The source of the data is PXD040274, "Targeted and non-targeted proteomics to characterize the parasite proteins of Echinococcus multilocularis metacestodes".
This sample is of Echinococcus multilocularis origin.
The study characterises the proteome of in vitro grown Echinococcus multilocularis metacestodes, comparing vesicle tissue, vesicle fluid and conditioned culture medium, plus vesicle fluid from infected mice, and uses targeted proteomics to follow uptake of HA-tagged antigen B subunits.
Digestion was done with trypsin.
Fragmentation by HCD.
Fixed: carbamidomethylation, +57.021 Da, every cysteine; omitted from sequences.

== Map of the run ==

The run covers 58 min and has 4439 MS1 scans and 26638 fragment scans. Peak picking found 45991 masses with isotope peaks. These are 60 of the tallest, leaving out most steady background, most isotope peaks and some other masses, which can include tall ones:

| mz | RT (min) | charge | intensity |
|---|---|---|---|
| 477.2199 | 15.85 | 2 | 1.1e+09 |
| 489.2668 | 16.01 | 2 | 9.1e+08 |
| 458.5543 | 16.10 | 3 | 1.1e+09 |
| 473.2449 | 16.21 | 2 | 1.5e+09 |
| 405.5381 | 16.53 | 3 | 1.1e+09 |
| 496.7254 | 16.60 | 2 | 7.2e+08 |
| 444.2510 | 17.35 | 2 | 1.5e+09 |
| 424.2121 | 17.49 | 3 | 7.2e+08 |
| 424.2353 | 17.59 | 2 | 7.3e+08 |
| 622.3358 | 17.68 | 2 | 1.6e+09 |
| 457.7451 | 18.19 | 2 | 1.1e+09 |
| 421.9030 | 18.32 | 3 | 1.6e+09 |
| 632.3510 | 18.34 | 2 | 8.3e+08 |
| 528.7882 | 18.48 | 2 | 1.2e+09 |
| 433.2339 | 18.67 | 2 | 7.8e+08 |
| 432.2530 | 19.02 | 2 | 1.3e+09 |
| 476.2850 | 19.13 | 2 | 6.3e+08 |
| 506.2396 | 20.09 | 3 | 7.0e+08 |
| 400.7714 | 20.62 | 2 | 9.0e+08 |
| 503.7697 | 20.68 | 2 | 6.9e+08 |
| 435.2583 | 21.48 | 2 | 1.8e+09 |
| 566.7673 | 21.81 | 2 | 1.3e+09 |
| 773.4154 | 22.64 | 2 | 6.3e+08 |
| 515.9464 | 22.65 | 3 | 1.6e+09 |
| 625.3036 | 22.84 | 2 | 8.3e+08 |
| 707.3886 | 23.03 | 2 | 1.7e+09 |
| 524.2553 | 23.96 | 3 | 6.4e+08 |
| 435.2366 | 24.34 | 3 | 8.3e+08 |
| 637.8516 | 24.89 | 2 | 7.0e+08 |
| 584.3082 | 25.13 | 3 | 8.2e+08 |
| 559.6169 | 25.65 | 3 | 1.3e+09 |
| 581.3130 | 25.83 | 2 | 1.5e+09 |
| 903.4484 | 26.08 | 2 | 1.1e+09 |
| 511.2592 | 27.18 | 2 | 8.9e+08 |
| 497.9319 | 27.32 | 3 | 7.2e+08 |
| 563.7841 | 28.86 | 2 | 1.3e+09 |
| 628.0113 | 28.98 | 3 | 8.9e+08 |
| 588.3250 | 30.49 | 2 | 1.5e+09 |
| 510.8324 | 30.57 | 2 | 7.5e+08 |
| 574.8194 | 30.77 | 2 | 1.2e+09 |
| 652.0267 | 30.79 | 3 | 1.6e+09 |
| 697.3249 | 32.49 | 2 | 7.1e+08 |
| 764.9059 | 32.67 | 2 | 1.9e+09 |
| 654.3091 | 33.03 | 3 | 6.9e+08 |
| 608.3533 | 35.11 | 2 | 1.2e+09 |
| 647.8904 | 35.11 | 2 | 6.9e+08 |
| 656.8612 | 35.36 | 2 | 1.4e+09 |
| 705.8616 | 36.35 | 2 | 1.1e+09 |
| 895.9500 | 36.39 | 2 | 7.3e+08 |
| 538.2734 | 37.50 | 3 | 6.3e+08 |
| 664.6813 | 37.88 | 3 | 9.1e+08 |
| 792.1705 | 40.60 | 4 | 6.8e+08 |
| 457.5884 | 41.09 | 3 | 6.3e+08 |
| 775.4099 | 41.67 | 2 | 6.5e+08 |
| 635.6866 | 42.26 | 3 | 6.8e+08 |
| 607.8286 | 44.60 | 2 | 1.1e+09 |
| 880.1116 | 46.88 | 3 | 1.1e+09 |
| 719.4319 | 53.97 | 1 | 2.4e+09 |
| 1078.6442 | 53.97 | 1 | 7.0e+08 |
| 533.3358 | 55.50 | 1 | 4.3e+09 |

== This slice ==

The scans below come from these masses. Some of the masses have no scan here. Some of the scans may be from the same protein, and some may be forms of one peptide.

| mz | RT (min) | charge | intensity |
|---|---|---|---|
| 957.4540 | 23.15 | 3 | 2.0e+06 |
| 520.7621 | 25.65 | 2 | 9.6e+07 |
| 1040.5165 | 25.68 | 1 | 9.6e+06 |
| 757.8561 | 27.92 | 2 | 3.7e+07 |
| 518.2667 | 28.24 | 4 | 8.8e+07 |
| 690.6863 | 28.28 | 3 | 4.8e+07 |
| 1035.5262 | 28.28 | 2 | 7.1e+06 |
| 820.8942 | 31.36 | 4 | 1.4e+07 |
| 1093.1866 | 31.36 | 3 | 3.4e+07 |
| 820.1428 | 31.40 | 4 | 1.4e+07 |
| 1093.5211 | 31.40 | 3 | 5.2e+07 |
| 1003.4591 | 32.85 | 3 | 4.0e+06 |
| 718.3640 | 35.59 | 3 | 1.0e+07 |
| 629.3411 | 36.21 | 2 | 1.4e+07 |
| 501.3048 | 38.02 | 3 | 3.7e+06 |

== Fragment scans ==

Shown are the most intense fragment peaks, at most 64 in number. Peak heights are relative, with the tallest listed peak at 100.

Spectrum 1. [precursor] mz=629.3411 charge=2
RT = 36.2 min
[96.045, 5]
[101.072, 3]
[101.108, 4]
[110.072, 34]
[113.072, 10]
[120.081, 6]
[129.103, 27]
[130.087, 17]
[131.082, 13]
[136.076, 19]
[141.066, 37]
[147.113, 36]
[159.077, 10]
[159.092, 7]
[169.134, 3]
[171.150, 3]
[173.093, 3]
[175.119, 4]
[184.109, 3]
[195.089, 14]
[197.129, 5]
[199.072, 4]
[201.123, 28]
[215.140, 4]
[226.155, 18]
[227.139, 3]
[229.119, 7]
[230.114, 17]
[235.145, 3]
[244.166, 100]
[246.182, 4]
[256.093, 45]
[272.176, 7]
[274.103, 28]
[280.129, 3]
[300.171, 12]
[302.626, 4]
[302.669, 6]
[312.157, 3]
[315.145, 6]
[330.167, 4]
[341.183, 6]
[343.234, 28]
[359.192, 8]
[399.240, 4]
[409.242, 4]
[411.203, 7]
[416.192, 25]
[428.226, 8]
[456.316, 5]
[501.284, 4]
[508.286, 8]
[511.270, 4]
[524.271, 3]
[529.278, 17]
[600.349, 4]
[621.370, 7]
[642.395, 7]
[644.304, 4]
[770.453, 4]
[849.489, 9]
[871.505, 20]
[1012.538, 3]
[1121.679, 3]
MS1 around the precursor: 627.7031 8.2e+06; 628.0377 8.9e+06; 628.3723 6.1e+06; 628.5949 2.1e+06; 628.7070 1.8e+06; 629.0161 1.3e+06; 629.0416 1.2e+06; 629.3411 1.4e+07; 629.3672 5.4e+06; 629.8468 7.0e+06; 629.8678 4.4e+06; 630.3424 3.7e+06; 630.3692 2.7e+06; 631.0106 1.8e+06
Peak identities: 147.113 y1 +K | 244.166 y2 +P | 343.234 y3 +V | 456.316 y4 +I | 642.395 y5 +W | 770.453 y6 +Q | 871.505 y7 +T | 159.077 b2 +GT | 274.103 b3 +D | 129.103 y1-H2O | 130.087 y1-NH3 | 226.155 y2-H2O | 227.139 y2-NH3 | 141.066 b2-H2O | 256.093 b3-H2O | 131.082 a2 | 169.134 internal-VP-CO | 197.129 internal-VP | 201.123 internal-DI-CO | 215.140 internal-IT | 229.119 internal-DI | 230.114 internal-TQ | 272.176 internal-WI-CO | 300.171 internal-WI | 312.157 internal-TDI-H2O | 315.145 internal-QW | 330.167 internal-TDI | 399.240 internal-WIV | 416.192 internal-TQW | 428.226 internal-QWI | 529.278 internal-ITQW | 101.072 immonium Q | 101.108 immonium K | 159.092 immonium W
Rank 1: GTDITQWIVPK [fairly confident]
Source protein: Pyruvate dehydrogenase E1 component subunit alpha (A0A068Y8I5)
Likely co-fragmented peptide: HGSLLLLDYVK, 2+, precursor 629.37. Ions: 195.089 b2 | 246.182 y2 | 409.242 y3 | 508.286 b5 | 524.271 y4 | 621.370 b6 | 849.489 b8

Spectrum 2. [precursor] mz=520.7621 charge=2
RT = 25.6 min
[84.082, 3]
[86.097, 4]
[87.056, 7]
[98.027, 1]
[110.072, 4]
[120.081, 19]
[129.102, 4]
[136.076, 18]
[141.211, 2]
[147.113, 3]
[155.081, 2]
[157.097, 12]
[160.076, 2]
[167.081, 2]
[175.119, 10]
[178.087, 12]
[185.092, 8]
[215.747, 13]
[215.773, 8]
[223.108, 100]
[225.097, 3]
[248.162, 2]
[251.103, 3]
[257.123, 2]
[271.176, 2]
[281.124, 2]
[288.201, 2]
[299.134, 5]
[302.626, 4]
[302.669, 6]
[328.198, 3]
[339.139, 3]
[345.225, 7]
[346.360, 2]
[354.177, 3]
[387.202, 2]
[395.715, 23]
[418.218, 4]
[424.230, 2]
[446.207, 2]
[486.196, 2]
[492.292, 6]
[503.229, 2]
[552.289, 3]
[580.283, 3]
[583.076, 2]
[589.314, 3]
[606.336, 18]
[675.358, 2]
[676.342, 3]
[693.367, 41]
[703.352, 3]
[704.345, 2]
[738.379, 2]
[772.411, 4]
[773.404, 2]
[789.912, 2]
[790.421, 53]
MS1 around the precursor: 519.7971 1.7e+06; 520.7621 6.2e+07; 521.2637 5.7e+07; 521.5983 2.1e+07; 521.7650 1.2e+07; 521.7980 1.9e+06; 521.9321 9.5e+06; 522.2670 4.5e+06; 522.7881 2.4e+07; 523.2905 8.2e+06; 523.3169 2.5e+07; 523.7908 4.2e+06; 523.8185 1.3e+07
Peak identities: 175.119 y1 +R | 288.201 y2 +I | 345.225 y3 +G | 492.292 y4 +F | 606.336 y5 +N | 693.367 y6 +S | 790.421 y7 +P | 395.715 y7^2+ | 251.103 b2 +SY | 271.176 y2-NH3 | 328.198 y3-NH3 | 589.314 y5-NH3 | 675.358 y6-H2O | 676.342 y6-NH3 | 772.411 y7-H2O | 387.202 y7-NH3^2+ | 223.108 a2 | 157.097 internal-PS-CO | 167.081 internal-PS-H2O | 185.092 internal-PS | 281.124 internal-PSN-H2O | 299.134 internal-PSN | 86.097 immonium L/I | 87.056 immonium N | 120.081 immonium F | 136.076 immonium Y
Rank 1: SYPSNFGIR [confident]
Source protein: Pyruvate dehydrogenase E1 component subunit alpha (A0A068Y8I5)

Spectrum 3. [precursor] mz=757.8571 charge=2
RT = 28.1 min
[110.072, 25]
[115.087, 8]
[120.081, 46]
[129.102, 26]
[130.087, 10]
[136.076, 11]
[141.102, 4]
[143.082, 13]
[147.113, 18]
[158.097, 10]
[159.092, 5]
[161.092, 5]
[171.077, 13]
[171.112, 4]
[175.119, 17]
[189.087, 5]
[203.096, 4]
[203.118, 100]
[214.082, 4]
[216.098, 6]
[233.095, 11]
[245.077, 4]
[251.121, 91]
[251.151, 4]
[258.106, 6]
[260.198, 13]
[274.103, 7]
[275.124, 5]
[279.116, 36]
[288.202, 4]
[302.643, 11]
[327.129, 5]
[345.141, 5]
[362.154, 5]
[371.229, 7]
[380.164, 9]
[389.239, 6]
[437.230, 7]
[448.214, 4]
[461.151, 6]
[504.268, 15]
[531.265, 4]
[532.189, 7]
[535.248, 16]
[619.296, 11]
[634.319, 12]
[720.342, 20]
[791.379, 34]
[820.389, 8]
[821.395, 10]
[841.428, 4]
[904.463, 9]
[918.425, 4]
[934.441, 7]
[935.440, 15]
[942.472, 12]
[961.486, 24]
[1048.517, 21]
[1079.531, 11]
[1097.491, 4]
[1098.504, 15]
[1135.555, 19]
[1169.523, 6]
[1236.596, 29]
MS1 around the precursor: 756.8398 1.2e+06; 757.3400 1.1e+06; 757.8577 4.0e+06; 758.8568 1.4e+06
Peak identities: 147.113 y1 +K | 260.198 y2 +I | 389.239 y3 +E | 504.268 y4 +D | 619.296 y5 +D | 720.342 y6 +T | 791.379 y7 +A | 904.463 y8 +L | 961.486 y9 +G | 1048.517 y10 +S | 1135.555 y11 +S | 1236.596 y12 +T | 279.116 b2 +FM | 380.164 b3 +T | 129.102 y1-H2O | 130.087 y1-NH3 | 371.229 y3-H2O | 362.154 b3-H2O | 251.121 a2 | 161.092 internal-TS-CO | 171.077 internal-TS-H2O | 171.112 internal-GL | 189.087 internal-TS | 233.095 internal-MT | 245.077 internal-DE | 461.151 internal-TDDE | 120.081 immonium F
Rank 1: FMTSSGLATDDEIK [confident]
Source protein: Pyruvate dehydrogenase E1 component subunit alpha (A0A068Y8I5)
Likely co-fragmented peptide: AASDAYNWVSSGER, 2+, precursor 756.84. Ions: 143.082 b2 | 175.119 y1 | 345.141 b4 | 448.214 y4 | 535.248 y5 | 634.319 y6 | 934.441 y8

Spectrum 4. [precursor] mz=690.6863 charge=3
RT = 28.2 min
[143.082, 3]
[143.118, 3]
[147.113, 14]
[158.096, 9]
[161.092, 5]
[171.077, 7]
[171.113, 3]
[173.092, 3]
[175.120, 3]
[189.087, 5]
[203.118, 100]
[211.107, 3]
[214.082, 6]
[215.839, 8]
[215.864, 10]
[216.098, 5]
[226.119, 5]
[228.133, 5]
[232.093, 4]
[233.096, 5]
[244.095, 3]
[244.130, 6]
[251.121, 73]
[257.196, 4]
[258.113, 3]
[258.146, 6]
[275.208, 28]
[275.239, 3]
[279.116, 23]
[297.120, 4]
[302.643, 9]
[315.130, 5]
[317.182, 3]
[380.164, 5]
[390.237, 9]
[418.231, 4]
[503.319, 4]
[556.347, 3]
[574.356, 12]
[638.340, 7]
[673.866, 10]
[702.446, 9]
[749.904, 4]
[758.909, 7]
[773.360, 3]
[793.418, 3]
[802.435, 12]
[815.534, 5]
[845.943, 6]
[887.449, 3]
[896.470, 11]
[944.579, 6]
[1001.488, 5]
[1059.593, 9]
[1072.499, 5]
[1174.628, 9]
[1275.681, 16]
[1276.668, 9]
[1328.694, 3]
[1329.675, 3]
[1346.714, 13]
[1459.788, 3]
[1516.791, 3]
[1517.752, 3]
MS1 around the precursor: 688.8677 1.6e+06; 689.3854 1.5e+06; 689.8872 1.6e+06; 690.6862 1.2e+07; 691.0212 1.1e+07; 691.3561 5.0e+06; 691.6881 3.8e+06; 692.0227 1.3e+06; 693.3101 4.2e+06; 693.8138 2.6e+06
Against scan 3, the neutral mass is about 555.34 Da heavier. Recurring here: scan 3's b2, b3 and y1. Moved by the same mass: that scan's y2 to 815.534 (y7 here), y3 to 944.579 (y8 here), y4 to 1059.593 (y9 here), y5 to 1174.628 (y10 here), y6 to 1275.681 (y11 here).
Peak identities: 147.113 y1 +K | 275.208 y2 +K | 390.237 y3 +D | 503.319 y4 +I | 574.356 y5 +A | 702.446 y6 +K | 815.534 y7 +I | 944.579 y8 +E | 1059.593 y9 +D | 1174.628 y10 +D | 1275.681 y11 +T | 638.340 y11^2+ | 1346.714 y12 +A | 673.866 y12^2+ | 1459.788 y13 +L | 758.909 y14^2+ +G | 802.435 y15^2+ +S | 845.943 y16^2+ +S | 896.470 y17^2+ +T | 279.116 b2 +FM | 380.164 b3 +T | 257.196 y2-H2O | 556.347 y5-H2O | 1328.694 y12-H2O | 1329.675 y12-NH3 | 749.904 y14-H2O^2+ | 793.418 y15-H2O^2+ | 251.121 a2 | 143.118 internal-GL-CO | 161.092 internal-TS-CO | 171.077 internal-TS-H2O | 171.113 internal-GL | 173.092 internal-AT | 189.087 internal-TS | 214.082 internal-SSG-H2O | 232.093 internal-SSG | 233.096 internal-MT | 244.130 internal-DK | 258.146 internal-SGL
Rank 1: FMTSSGLATDDEIKAIDKK [confident]
Source protein: Pyruvate dehydrogenase E1 component subunit alpha (A0A068Y8I5)

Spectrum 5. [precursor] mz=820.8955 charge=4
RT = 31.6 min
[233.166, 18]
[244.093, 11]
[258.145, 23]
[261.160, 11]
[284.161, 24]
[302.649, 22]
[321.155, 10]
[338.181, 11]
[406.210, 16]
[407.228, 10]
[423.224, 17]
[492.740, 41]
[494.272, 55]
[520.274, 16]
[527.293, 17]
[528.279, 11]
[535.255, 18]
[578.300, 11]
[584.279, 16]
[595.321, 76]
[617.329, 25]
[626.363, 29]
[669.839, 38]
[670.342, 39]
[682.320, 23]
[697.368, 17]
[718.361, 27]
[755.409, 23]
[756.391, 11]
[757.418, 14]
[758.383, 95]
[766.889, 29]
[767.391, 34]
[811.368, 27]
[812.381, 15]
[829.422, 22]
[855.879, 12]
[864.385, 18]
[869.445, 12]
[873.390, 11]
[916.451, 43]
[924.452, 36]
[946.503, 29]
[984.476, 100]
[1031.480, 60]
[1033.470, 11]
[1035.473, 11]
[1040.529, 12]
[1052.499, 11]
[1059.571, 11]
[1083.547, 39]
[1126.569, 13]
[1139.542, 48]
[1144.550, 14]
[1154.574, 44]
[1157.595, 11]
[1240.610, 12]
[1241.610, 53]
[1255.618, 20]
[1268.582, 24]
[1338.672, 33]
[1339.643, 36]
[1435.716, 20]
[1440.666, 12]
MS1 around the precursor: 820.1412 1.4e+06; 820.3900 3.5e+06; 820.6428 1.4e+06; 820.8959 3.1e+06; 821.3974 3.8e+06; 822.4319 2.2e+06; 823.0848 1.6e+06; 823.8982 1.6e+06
Peak identities: 338.181 y2 +YR | 494.272 y4 +GV | 595.321 y5 +T | 758.383 y6 +Y | 829.422 y7 +A | 916.451 y8 +S | 1031.480 y9 +D | 1144.550 y10 +I | 1241.610 y11 +P | 1338.672 y12 +P | 669.839 y12^2+ | 1435.716 y13 +P | 718.361 y13^2+ | 766.889 y14^2+ +P | 1440.666 y26^2+ | 527.293 b4 | 626.363 b5 +V | 755.409 b6 +E | 869.445 b7 +N | 984.476 b8 +D | 492.740 b8^2+ | 1083.547 b9 +V | 1154.574 b10 +A | 1255.618 b11 +T | 873.390 b15^2+ | 321.155 y2-NH3 | 578.300 y5-NH3 | 812.381 y7-NH3 | 406.210 y7-H2O^2+ | 1126.569 y10-H2O | 864.385 b15-H2O^2+ | 244.093 internal-EN | 258.145 internal-TGV | 423.224 internal-PPID | 520.274 internal-PPPID | 617.329 internal-PPPPID | 670.342 y12^2+ 13C | 767.391 y14^2+ 13C
Rank 1: IRQEVENDVATCENSPPPPIDSAYTGVYR selected as M+3 [confident]
Source protein: Pyruvate dehydrogenase E1 component subunit alpha (A0A068Y8I5)

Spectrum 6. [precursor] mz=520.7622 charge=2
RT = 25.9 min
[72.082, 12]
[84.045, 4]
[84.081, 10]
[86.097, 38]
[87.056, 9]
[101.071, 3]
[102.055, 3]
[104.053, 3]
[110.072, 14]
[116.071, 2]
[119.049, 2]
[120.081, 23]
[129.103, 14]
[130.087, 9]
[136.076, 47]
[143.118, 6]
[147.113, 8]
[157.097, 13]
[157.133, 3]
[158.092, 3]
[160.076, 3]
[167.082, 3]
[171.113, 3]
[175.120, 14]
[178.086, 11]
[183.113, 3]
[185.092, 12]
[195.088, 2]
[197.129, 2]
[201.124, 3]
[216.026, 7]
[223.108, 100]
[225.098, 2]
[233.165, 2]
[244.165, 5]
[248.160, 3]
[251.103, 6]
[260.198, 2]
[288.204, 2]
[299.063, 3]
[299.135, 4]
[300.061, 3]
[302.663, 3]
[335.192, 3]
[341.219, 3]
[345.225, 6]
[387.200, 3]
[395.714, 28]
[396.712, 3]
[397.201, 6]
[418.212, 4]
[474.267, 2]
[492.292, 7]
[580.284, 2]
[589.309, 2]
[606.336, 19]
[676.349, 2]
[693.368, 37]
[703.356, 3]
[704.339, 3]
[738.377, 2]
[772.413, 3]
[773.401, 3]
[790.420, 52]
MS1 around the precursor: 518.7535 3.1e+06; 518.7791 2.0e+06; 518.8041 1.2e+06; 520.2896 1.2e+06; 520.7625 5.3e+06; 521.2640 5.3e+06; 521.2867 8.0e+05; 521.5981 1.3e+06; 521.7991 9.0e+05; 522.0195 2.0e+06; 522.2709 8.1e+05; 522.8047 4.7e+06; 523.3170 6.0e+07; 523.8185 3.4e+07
Same precursor as scan 2 and at about the same time. Recurring here: scan 2's y1, y2, y3, y4, y5, y6, y7 and y7^2+.
Peak identities: 175.120 y1 +R | 288.204 y2 +I | 345.225 y3 +G | 492.292 y4 +F | 606.336 y5 +N | 693.368 y6 +S | 790.420 y7 +P | 395.714 y7^2+ | 251.103 b2 +SY | 158.092 y1-NH3 | 589.309 y5-NH3 | 772.413 y7-H2O | 773.401 y7-NH3 | 387.200 y7-NH3^2+ | 223.108 a2 | 143.118 internal-GI-CO | 157.097 internal-PS-CO | 167.082 internal-PS-H2O | 171.113 internal-GI | 185.092 internal-PS | 299.135 internal-PSN | 86.097 immonium L/I | 87.056 immonium N | 120.081 immonium F | 136.076 immonium Y
Rank 1: SYPSNFGIR [confident]
Source protein: Pyruvate dehydrogenase E1 component subunit alpha (A0A068Y8I5)

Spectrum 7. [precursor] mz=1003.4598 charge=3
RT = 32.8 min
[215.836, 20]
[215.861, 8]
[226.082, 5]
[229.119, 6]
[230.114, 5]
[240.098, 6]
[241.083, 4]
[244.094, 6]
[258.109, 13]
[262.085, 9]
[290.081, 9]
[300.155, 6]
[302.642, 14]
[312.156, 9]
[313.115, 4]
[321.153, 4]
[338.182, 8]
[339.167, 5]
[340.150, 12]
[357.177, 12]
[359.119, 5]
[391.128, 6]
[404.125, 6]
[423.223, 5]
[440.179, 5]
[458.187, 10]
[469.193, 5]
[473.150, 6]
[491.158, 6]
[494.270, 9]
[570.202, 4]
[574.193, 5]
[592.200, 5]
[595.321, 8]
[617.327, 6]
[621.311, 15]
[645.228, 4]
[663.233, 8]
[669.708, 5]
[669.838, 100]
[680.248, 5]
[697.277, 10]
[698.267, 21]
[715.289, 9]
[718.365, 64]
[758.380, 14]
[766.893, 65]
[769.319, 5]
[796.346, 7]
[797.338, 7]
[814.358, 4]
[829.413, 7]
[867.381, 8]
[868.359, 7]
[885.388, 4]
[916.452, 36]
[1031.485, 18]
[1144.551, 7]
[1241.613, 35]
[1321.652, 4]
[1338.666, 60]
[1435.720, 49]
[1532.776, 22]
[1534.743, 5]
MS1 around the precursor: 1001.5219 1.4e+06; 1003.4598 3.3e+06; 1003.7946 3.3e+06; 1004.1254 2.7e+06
Peak identities: 338.182 y2 +YR | 494.270 y4 +GV | 595.321 y5 +T | 758.380 y6 +Y | 829.413 y7 +A | 916.452 y8 +S | 1031.485 y9 +D | 1241.613 y11 +PI | 621.311 y11^2+ | 1338.666 y12 +P | 669.838 y12^2+ | 1435.720 y13 +P | 718.365 y13^2+ | 1532.776 y14 +P | 766.893 y14^2+ | 258.109 b2 +QE | 357.177 b3 +V | 715.289 b6 +END | 814.358 b7 +V | 885.388 b8 +A | 321.153 y2-NH3 | 1321.652 y12-NH3 | 240.098 b2-H2O | 241.083 b2-NH3 | 339.167 b3-H2O | 340.150 b3-NH3 | 469.193 b4-NH3 | 697.277 b6-H2O | 698.267 b6-NH3 | 796.346 b7-H2O | 797.338 b7-NH3 | 867.381 b8-H2O | 230.114 a2 | 226.082 internal-EN-H2O | 229.119 internal-EV | 244.094 internal-EN | 262.085 internal-TC | 290.081 internal-CE | 359.119 internal-END | 391.128 internal-TCE | 404.125 internal-CEN | 423.223 internal-PPID | 458.187 internal-VEND | 491.158 internal-CENS | 617.327 internal-PPPPID
Rank 1: QEVENDVATCENSPPPPIDSAYTGVYR [confident]
Source protein: Pyruvate dehydrogenase E1 component subunit alpha (A0A068Y8I5)

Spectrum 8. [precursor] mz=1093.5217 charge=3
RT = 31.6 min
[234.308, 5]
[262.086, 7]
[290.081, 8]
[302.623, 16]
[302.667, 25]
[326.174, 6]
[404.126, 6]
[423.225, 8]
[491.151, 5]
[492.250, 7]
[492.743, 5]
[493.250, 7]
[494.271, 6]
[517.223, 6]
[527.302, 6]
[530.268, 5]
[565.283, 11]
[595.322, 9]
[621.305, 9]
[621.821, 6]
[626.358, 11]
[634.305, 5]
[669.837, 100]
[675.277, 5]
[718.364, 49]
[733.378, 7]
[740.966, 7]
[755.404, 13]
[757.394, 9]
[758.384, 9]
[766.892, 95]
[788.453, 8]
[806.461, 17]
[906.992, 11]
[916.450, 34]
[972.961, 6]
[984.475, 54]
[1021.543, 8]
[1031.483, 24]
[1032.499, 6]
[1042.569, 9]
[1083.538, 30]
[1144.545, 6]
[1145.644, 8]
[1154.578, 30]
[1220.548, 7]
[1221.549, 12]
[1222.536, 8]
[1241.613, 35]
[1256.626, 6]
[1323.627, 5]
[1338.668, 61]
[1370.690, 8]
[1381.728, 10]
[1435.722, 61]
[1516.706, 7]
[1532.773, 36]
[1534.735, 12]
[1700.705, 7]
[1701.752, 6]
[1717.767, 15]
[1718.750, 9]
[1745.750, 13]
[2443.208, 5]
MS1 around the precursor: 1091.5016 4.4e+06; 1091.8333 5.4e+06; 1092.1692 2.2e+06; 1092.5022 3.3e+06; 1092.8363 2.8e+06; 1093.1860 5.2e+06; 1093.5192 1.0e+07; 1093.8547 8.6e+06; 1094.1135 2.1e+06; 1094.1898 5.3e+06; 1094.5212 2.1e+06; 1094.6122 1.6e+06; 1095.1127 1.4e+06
Peak identities: 494.271 y4 | 595.322 y5 +T | 758.384 y6 +Y | 916.450 y8 +SA | 1031.483 y9 +D | 1241.613 y11 +PI | 621.305 y11^2+ | 1338.668 y12 +P | 669.837 y12^2+ | 1435.722 y13 +P | 718.364 y13^2+ | 1532.773 y14 +P | 766.892 y14^2+ | 626.358 b5 | 755.404 b6 +E | 984.475 b8 +ND | 492.743 b8^2+ | 1083.538 b9 +V | 1154.578 b10 +A | 262.086 internal-TC | 290.081 internal-CE | 404.126 internal-CEN | 423.225 internal-PPID | 491.151 internal-CENS
Rank 1: IRQEVENDVATCENSPPPPIDSAYTGVYR selected as M+1 [confident]
Source protein: Pyruvate dehydrogenase E1 component subunit alpha (A0A068Y8I5)

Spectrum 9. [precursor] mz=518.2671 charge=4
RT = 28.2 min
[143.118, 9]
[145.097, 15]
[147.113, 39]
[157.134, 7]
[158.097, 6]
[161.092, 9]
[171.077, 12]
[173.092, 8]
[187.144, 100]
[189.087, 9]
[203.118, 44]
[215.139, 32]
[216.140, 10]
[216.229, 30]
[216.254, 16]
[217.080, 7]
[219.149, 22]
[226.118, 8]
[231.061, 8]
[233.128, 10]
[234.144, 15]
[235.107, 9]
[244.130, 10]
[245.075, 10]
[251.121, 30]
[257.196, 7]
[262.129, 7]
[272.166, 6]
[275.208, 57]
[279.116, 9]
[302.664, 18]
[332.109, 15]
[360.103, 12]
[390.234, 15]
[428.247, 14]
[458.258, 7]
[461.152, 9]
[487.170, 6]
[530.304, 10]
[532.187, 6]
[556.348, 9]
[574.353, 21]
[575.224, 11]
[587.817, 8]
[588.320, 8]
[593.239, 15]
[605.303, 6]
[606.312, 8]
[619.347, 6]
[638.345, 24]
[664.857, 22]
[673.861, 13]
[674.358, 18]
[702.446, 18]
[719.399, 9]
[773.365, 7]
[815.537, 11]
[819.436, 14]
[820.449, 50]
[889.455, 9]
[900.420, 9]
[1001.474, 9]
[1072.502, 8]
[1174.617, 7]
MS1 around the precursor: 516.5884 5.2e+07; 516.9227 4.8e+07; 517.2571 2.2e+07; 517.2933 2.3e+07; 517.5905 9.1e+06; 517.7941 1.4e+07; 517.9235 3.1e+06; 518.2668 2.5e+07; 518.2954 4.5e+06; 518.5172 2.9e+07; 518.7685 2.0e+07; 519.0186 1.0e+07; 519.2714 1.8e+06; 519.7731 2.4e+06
The same neutral mass as scan 4, at another charge and at about the same time. The peaks in common include that scan's y2, y3, y5, y6, y7, y10, y11^2+ and y12^2+.
Peak identities: 147.113 y1 +K | 275.208 y2 +K | 390.234 y3 +D | 574.353 y5 +AI | 702.446 y6 +K | 815.537 y7 +I | 530.304 y9^2+ +DE | 1174.617 y10 +D | 587.817 y10^2+ | 638.345 y11^2+ +T | 673.861 y12^2+ +A | 279.116 b2 +FM | 257.196 y2-H2O | 556.348 y5-H2O | 664.857 y12-H2O^2+ | 593.239 b6-H2O | 251.121 a2 | 332.109 internal-TDD | 360.103 internal-DDE | 428.247 internal-KAID | 461.152 internal-TDDE | 588.320 y10^2+ 13C | 674.358 y12^2+ 13C
Rank 1: FMTSSGLATDDEIKAIDKK [confident]
Source protein: Pyruvate dehydrogenase E1 component subunit alpha (A0A068Y8I5)

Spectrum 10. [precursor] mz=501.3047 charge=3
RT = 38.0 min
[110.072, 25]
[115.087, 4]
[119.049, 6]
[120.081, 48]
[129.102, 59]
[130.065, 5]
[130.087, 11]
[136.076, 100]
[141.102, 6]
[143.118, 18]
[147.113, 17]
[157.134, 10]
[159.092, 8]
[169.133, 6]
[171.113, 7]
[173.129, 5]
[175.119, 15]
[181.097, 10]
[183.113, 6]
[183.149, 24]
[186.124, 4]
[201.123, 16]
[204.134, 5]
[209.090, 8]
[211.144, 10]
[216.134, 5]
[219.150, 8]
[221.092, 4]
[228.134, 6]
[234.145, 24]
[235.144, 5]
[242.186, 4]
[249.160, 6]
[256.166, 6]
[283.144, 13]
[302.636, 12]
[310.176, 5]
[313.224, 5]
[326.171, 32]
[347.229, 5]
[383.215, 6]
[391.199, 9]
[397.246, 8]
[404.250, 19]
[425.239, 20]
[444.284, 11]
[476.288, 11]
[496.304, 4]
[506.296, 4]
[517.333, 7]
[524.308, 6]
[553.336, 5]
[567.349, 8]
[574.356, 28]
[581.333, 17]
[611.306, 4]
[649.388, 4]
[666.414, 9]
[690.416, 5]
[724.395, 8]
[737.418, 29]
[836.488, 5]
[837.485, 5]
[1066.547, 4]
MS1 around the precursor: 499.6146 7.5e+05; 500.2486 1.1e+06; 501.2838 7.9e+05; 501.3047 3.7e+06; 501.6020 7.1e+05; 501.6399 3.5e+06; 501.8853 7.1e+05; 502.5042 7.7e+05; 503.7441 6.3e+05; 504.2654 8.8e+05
Peak identities: 147.113 y1 +K | 234.145 y2 +S | 347.229 y3 +I | 404.250 y4 +G | 517.333 y5 +L | 574.356 y6 +G | 737.418 y7 +Y | 836.488 y8 +V | 242.186 b2 +IK | 567.349 b5 +PLD | 666.414 b6 +V | 129.102 y1-H2O | 130.087 y1-NH3 | 216.134 y2-H2O | 649.388 b6-NH3 | 228.134 internal-GLG | 326.171 internal-PLD | 391.199 internal-YGLG | 425.239 internal-PLDV | 524.308 internal-PLDVV | 136.076 immonium Y | 837.485 y8 13C
Rank 1: IKPLDVVYGLGISK [confident]
Source protein: DNA repair nuclease/redox regulator APEX1 (EmuJ_000078600, A0A087VXZ0)

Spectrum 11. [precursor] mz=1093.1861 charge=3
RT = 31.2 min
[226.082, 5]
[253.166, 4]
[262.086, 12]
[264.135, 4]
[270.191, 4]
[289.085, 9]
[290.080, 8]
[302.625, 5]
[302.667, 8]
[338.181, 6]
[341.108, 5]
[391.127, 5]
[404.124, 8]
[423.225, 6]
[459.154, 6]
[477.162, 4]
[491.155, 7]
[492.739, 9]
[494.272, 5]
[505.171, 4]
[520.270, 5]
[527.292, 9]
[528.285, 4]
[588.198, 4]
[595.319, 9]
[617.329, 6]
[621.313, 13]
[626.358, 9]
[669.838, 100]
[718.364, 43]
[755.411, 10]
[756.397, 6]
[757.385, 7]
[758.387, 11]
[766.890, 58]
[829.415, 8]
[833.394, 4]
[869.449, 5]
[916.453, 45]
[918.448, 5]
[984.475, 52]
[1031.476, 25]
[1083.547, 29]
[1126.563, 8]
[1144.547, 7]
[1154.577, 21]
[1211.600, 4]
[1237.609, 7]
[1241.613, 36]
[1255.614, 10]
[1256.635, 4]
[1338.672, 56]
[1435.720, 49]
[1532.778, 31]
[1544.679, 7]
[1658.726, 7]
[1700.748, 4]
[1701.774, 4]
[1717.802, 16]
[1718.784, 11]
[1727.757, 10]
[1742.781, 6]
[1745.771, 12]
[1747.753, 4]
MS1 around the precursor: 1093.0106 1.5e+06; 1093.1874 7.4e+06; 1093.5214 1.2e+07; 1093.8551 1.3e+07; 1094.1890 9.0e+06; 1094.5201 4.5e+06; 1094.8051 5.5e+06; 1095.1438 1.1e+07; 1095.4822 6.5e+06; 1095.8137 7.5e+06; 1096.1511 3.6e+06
Compared with scan 7, the neutral mass is about 269.18 Da heavier. The peaks in common include scan 7's y11, y11^2+, y12, y12^2+, y13, y13^2+, y14 and y14^2+. Moved by the same mass: scan 7's b2 to 527.292 (b4 here), b3 to 626.358 (b5 here), b6 to 984.475 (b8 here), b7 to 1083.547 (b9 here), b8 to 1154.577 (b10 here).
Peak identities: 338.181 y2 +YR | 494.272 y4 +GV | 595.319 y5 +T | 758.387 y6 +Y | 829.415 y7 +A | 916.453 y8 +S | 1031.476 y9 +D | 1144.547 y10 +I | 1241.613 y11 +P | 621.313 y11^2+ | 1338.672 y12 +P | 669.838 y12^2+ | 1435.720 y13 +P | 718.364 y13^2+ | 1532.778 y14 +P | 766.890 y14^2+ | 270.191 b2 +IR | 527.292 b4 +QE | 626.358 b5 +V | 755.411 b6 +E | 869.449 b7 +N | 984.475 b8 +D | 492.739 b8^2+ | 1083.547 b9 +V | 1154.577 b10 +A | 1255.614 b11 +T | 1544.679 b13 +CE | 1658.726 b14 +N | 1745.771 b15 +S | 1126.563 y10-H2O | 253.166 b2-NH3 | 1237.609 b11-H2O | 1727.757 b15-H2O | 262.086 internal-TC | 290.080 internal-CE | 391.127 internal-TCE | 404.124 internal-CEN | 423.225 internal-PPID | 491.155 internal-CENS | 505.171 internal-TCEN | 617.329 internal-PPPPID
Rank 1: IRQEVENDVATCENSPPPPIDSAYTGVYR [confident]
Source protein: Pyruvate dehydrogenase E1 component subunit alpha (A0A068Y8I5)

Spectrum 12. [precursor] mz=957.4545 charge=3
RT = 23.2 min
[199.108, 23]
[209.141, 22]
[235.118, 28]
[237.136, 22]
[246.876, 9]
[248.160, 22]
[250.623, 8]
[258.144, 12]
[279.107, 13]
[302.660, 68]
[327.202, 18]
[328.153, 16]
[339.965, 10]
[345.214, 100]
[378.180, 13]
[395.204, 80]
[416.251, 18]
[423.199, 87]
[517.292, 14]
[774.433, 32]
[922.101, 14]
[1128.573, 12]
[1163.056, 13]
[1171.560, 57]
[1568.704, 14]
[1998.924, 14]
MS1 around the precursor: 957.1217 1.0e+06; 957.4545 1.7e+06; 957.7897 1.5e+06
Peak identities: no ion series assigned
Rank 1: not identified

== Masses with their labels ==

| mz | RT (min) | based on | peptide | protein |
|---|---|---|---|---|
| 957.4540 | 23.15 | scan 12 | unknown | - |
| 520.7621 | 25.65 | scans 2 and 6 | SYPSNFGIR | Pyruvate dehydrogenase E1 component subunit alpha (A0A068Y8I5) |
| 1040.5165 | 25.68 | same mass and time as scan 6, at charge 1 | SYPSNFGIR | Pyruvate dehydrogenase E1 component subunit alpha (A0A068Y8I5) |
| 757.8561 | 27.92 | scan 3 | FMTSSGLATDDEIK | Pyruvate dehydrogenase E1 component subunit alpha (A0A068Y8I5) |
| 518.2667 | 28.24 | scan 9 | FMTSSGLATDDEIKAIDKK | Pyruvate dehydrogenase E1 component subunit alpha (A0A068Y8I5) |
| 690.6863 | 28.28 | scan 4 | FMTSSGLATDDEIKAIDKK | Pyruvate dehydrogenase E1 component subunit alpha (A0A068Y8I5) |
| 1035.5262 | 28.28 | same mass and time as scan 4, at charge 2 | FMTSSGLATDDEIKAIDKK | Pyruvate dehydrogenase E1 component subunit alpha (A0A068Y8I5) |
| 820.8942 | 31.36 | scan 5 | IRQEVENDVATCENSPPPPIDSAYTGVYR selected as M+3 | Pyruvate dehydrogenase E1 component subunit alpha (A0A068Y8I5) |
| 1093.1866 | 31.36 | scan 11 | IRQEVENDVATCENSPPPPIDSAYTGVYR | Pyruvate dehydrogenase E1 component subunit alpha (A0A068Y8I5) |
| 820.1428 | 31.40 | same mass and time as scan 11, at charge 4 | IRQEVENDVATCENSPPPPIDSAYTGVYR | Pyruvate dehydrogenase E1 component subunit alpha (A0A068Y8I5) |
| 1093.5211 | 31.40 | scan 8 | IRQEVENDVATCENSPPPPIDSAYTGVYR selected as M+1 | Pyruvate dehydrogenase E1 component subunit alpha (A0A068Y8I5) |
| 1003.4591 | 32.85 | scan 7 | QEVENDVATCENSPPPPIDSAYTGVYR | Pyruvate dehydrogenase E1 component subunit alpha (A0A068Y8I5) |
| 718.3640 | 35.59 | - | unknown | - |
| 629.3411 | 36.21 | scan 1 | GTDITQWIVPK | Pyruvate dehydrogenase E1 component subunit alpha (A0A068Y8I5) |
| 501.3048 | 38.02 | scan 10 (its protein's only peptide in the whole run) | IKPLDVVYGLGISK | DNA repair nuclease/redox regulator APEX1 (A0A087VXZ0) (rests on one peptide) |

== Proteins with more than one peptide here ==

- Scans 1, 2, 3, 4, 5, 6, 7, 8, 9 and 11: 6 peptides of Pyruvate dehydrogenase E1 component subunit alpha (A0A068Y8I5). These scans cover residues 316-383 of its 384 residues.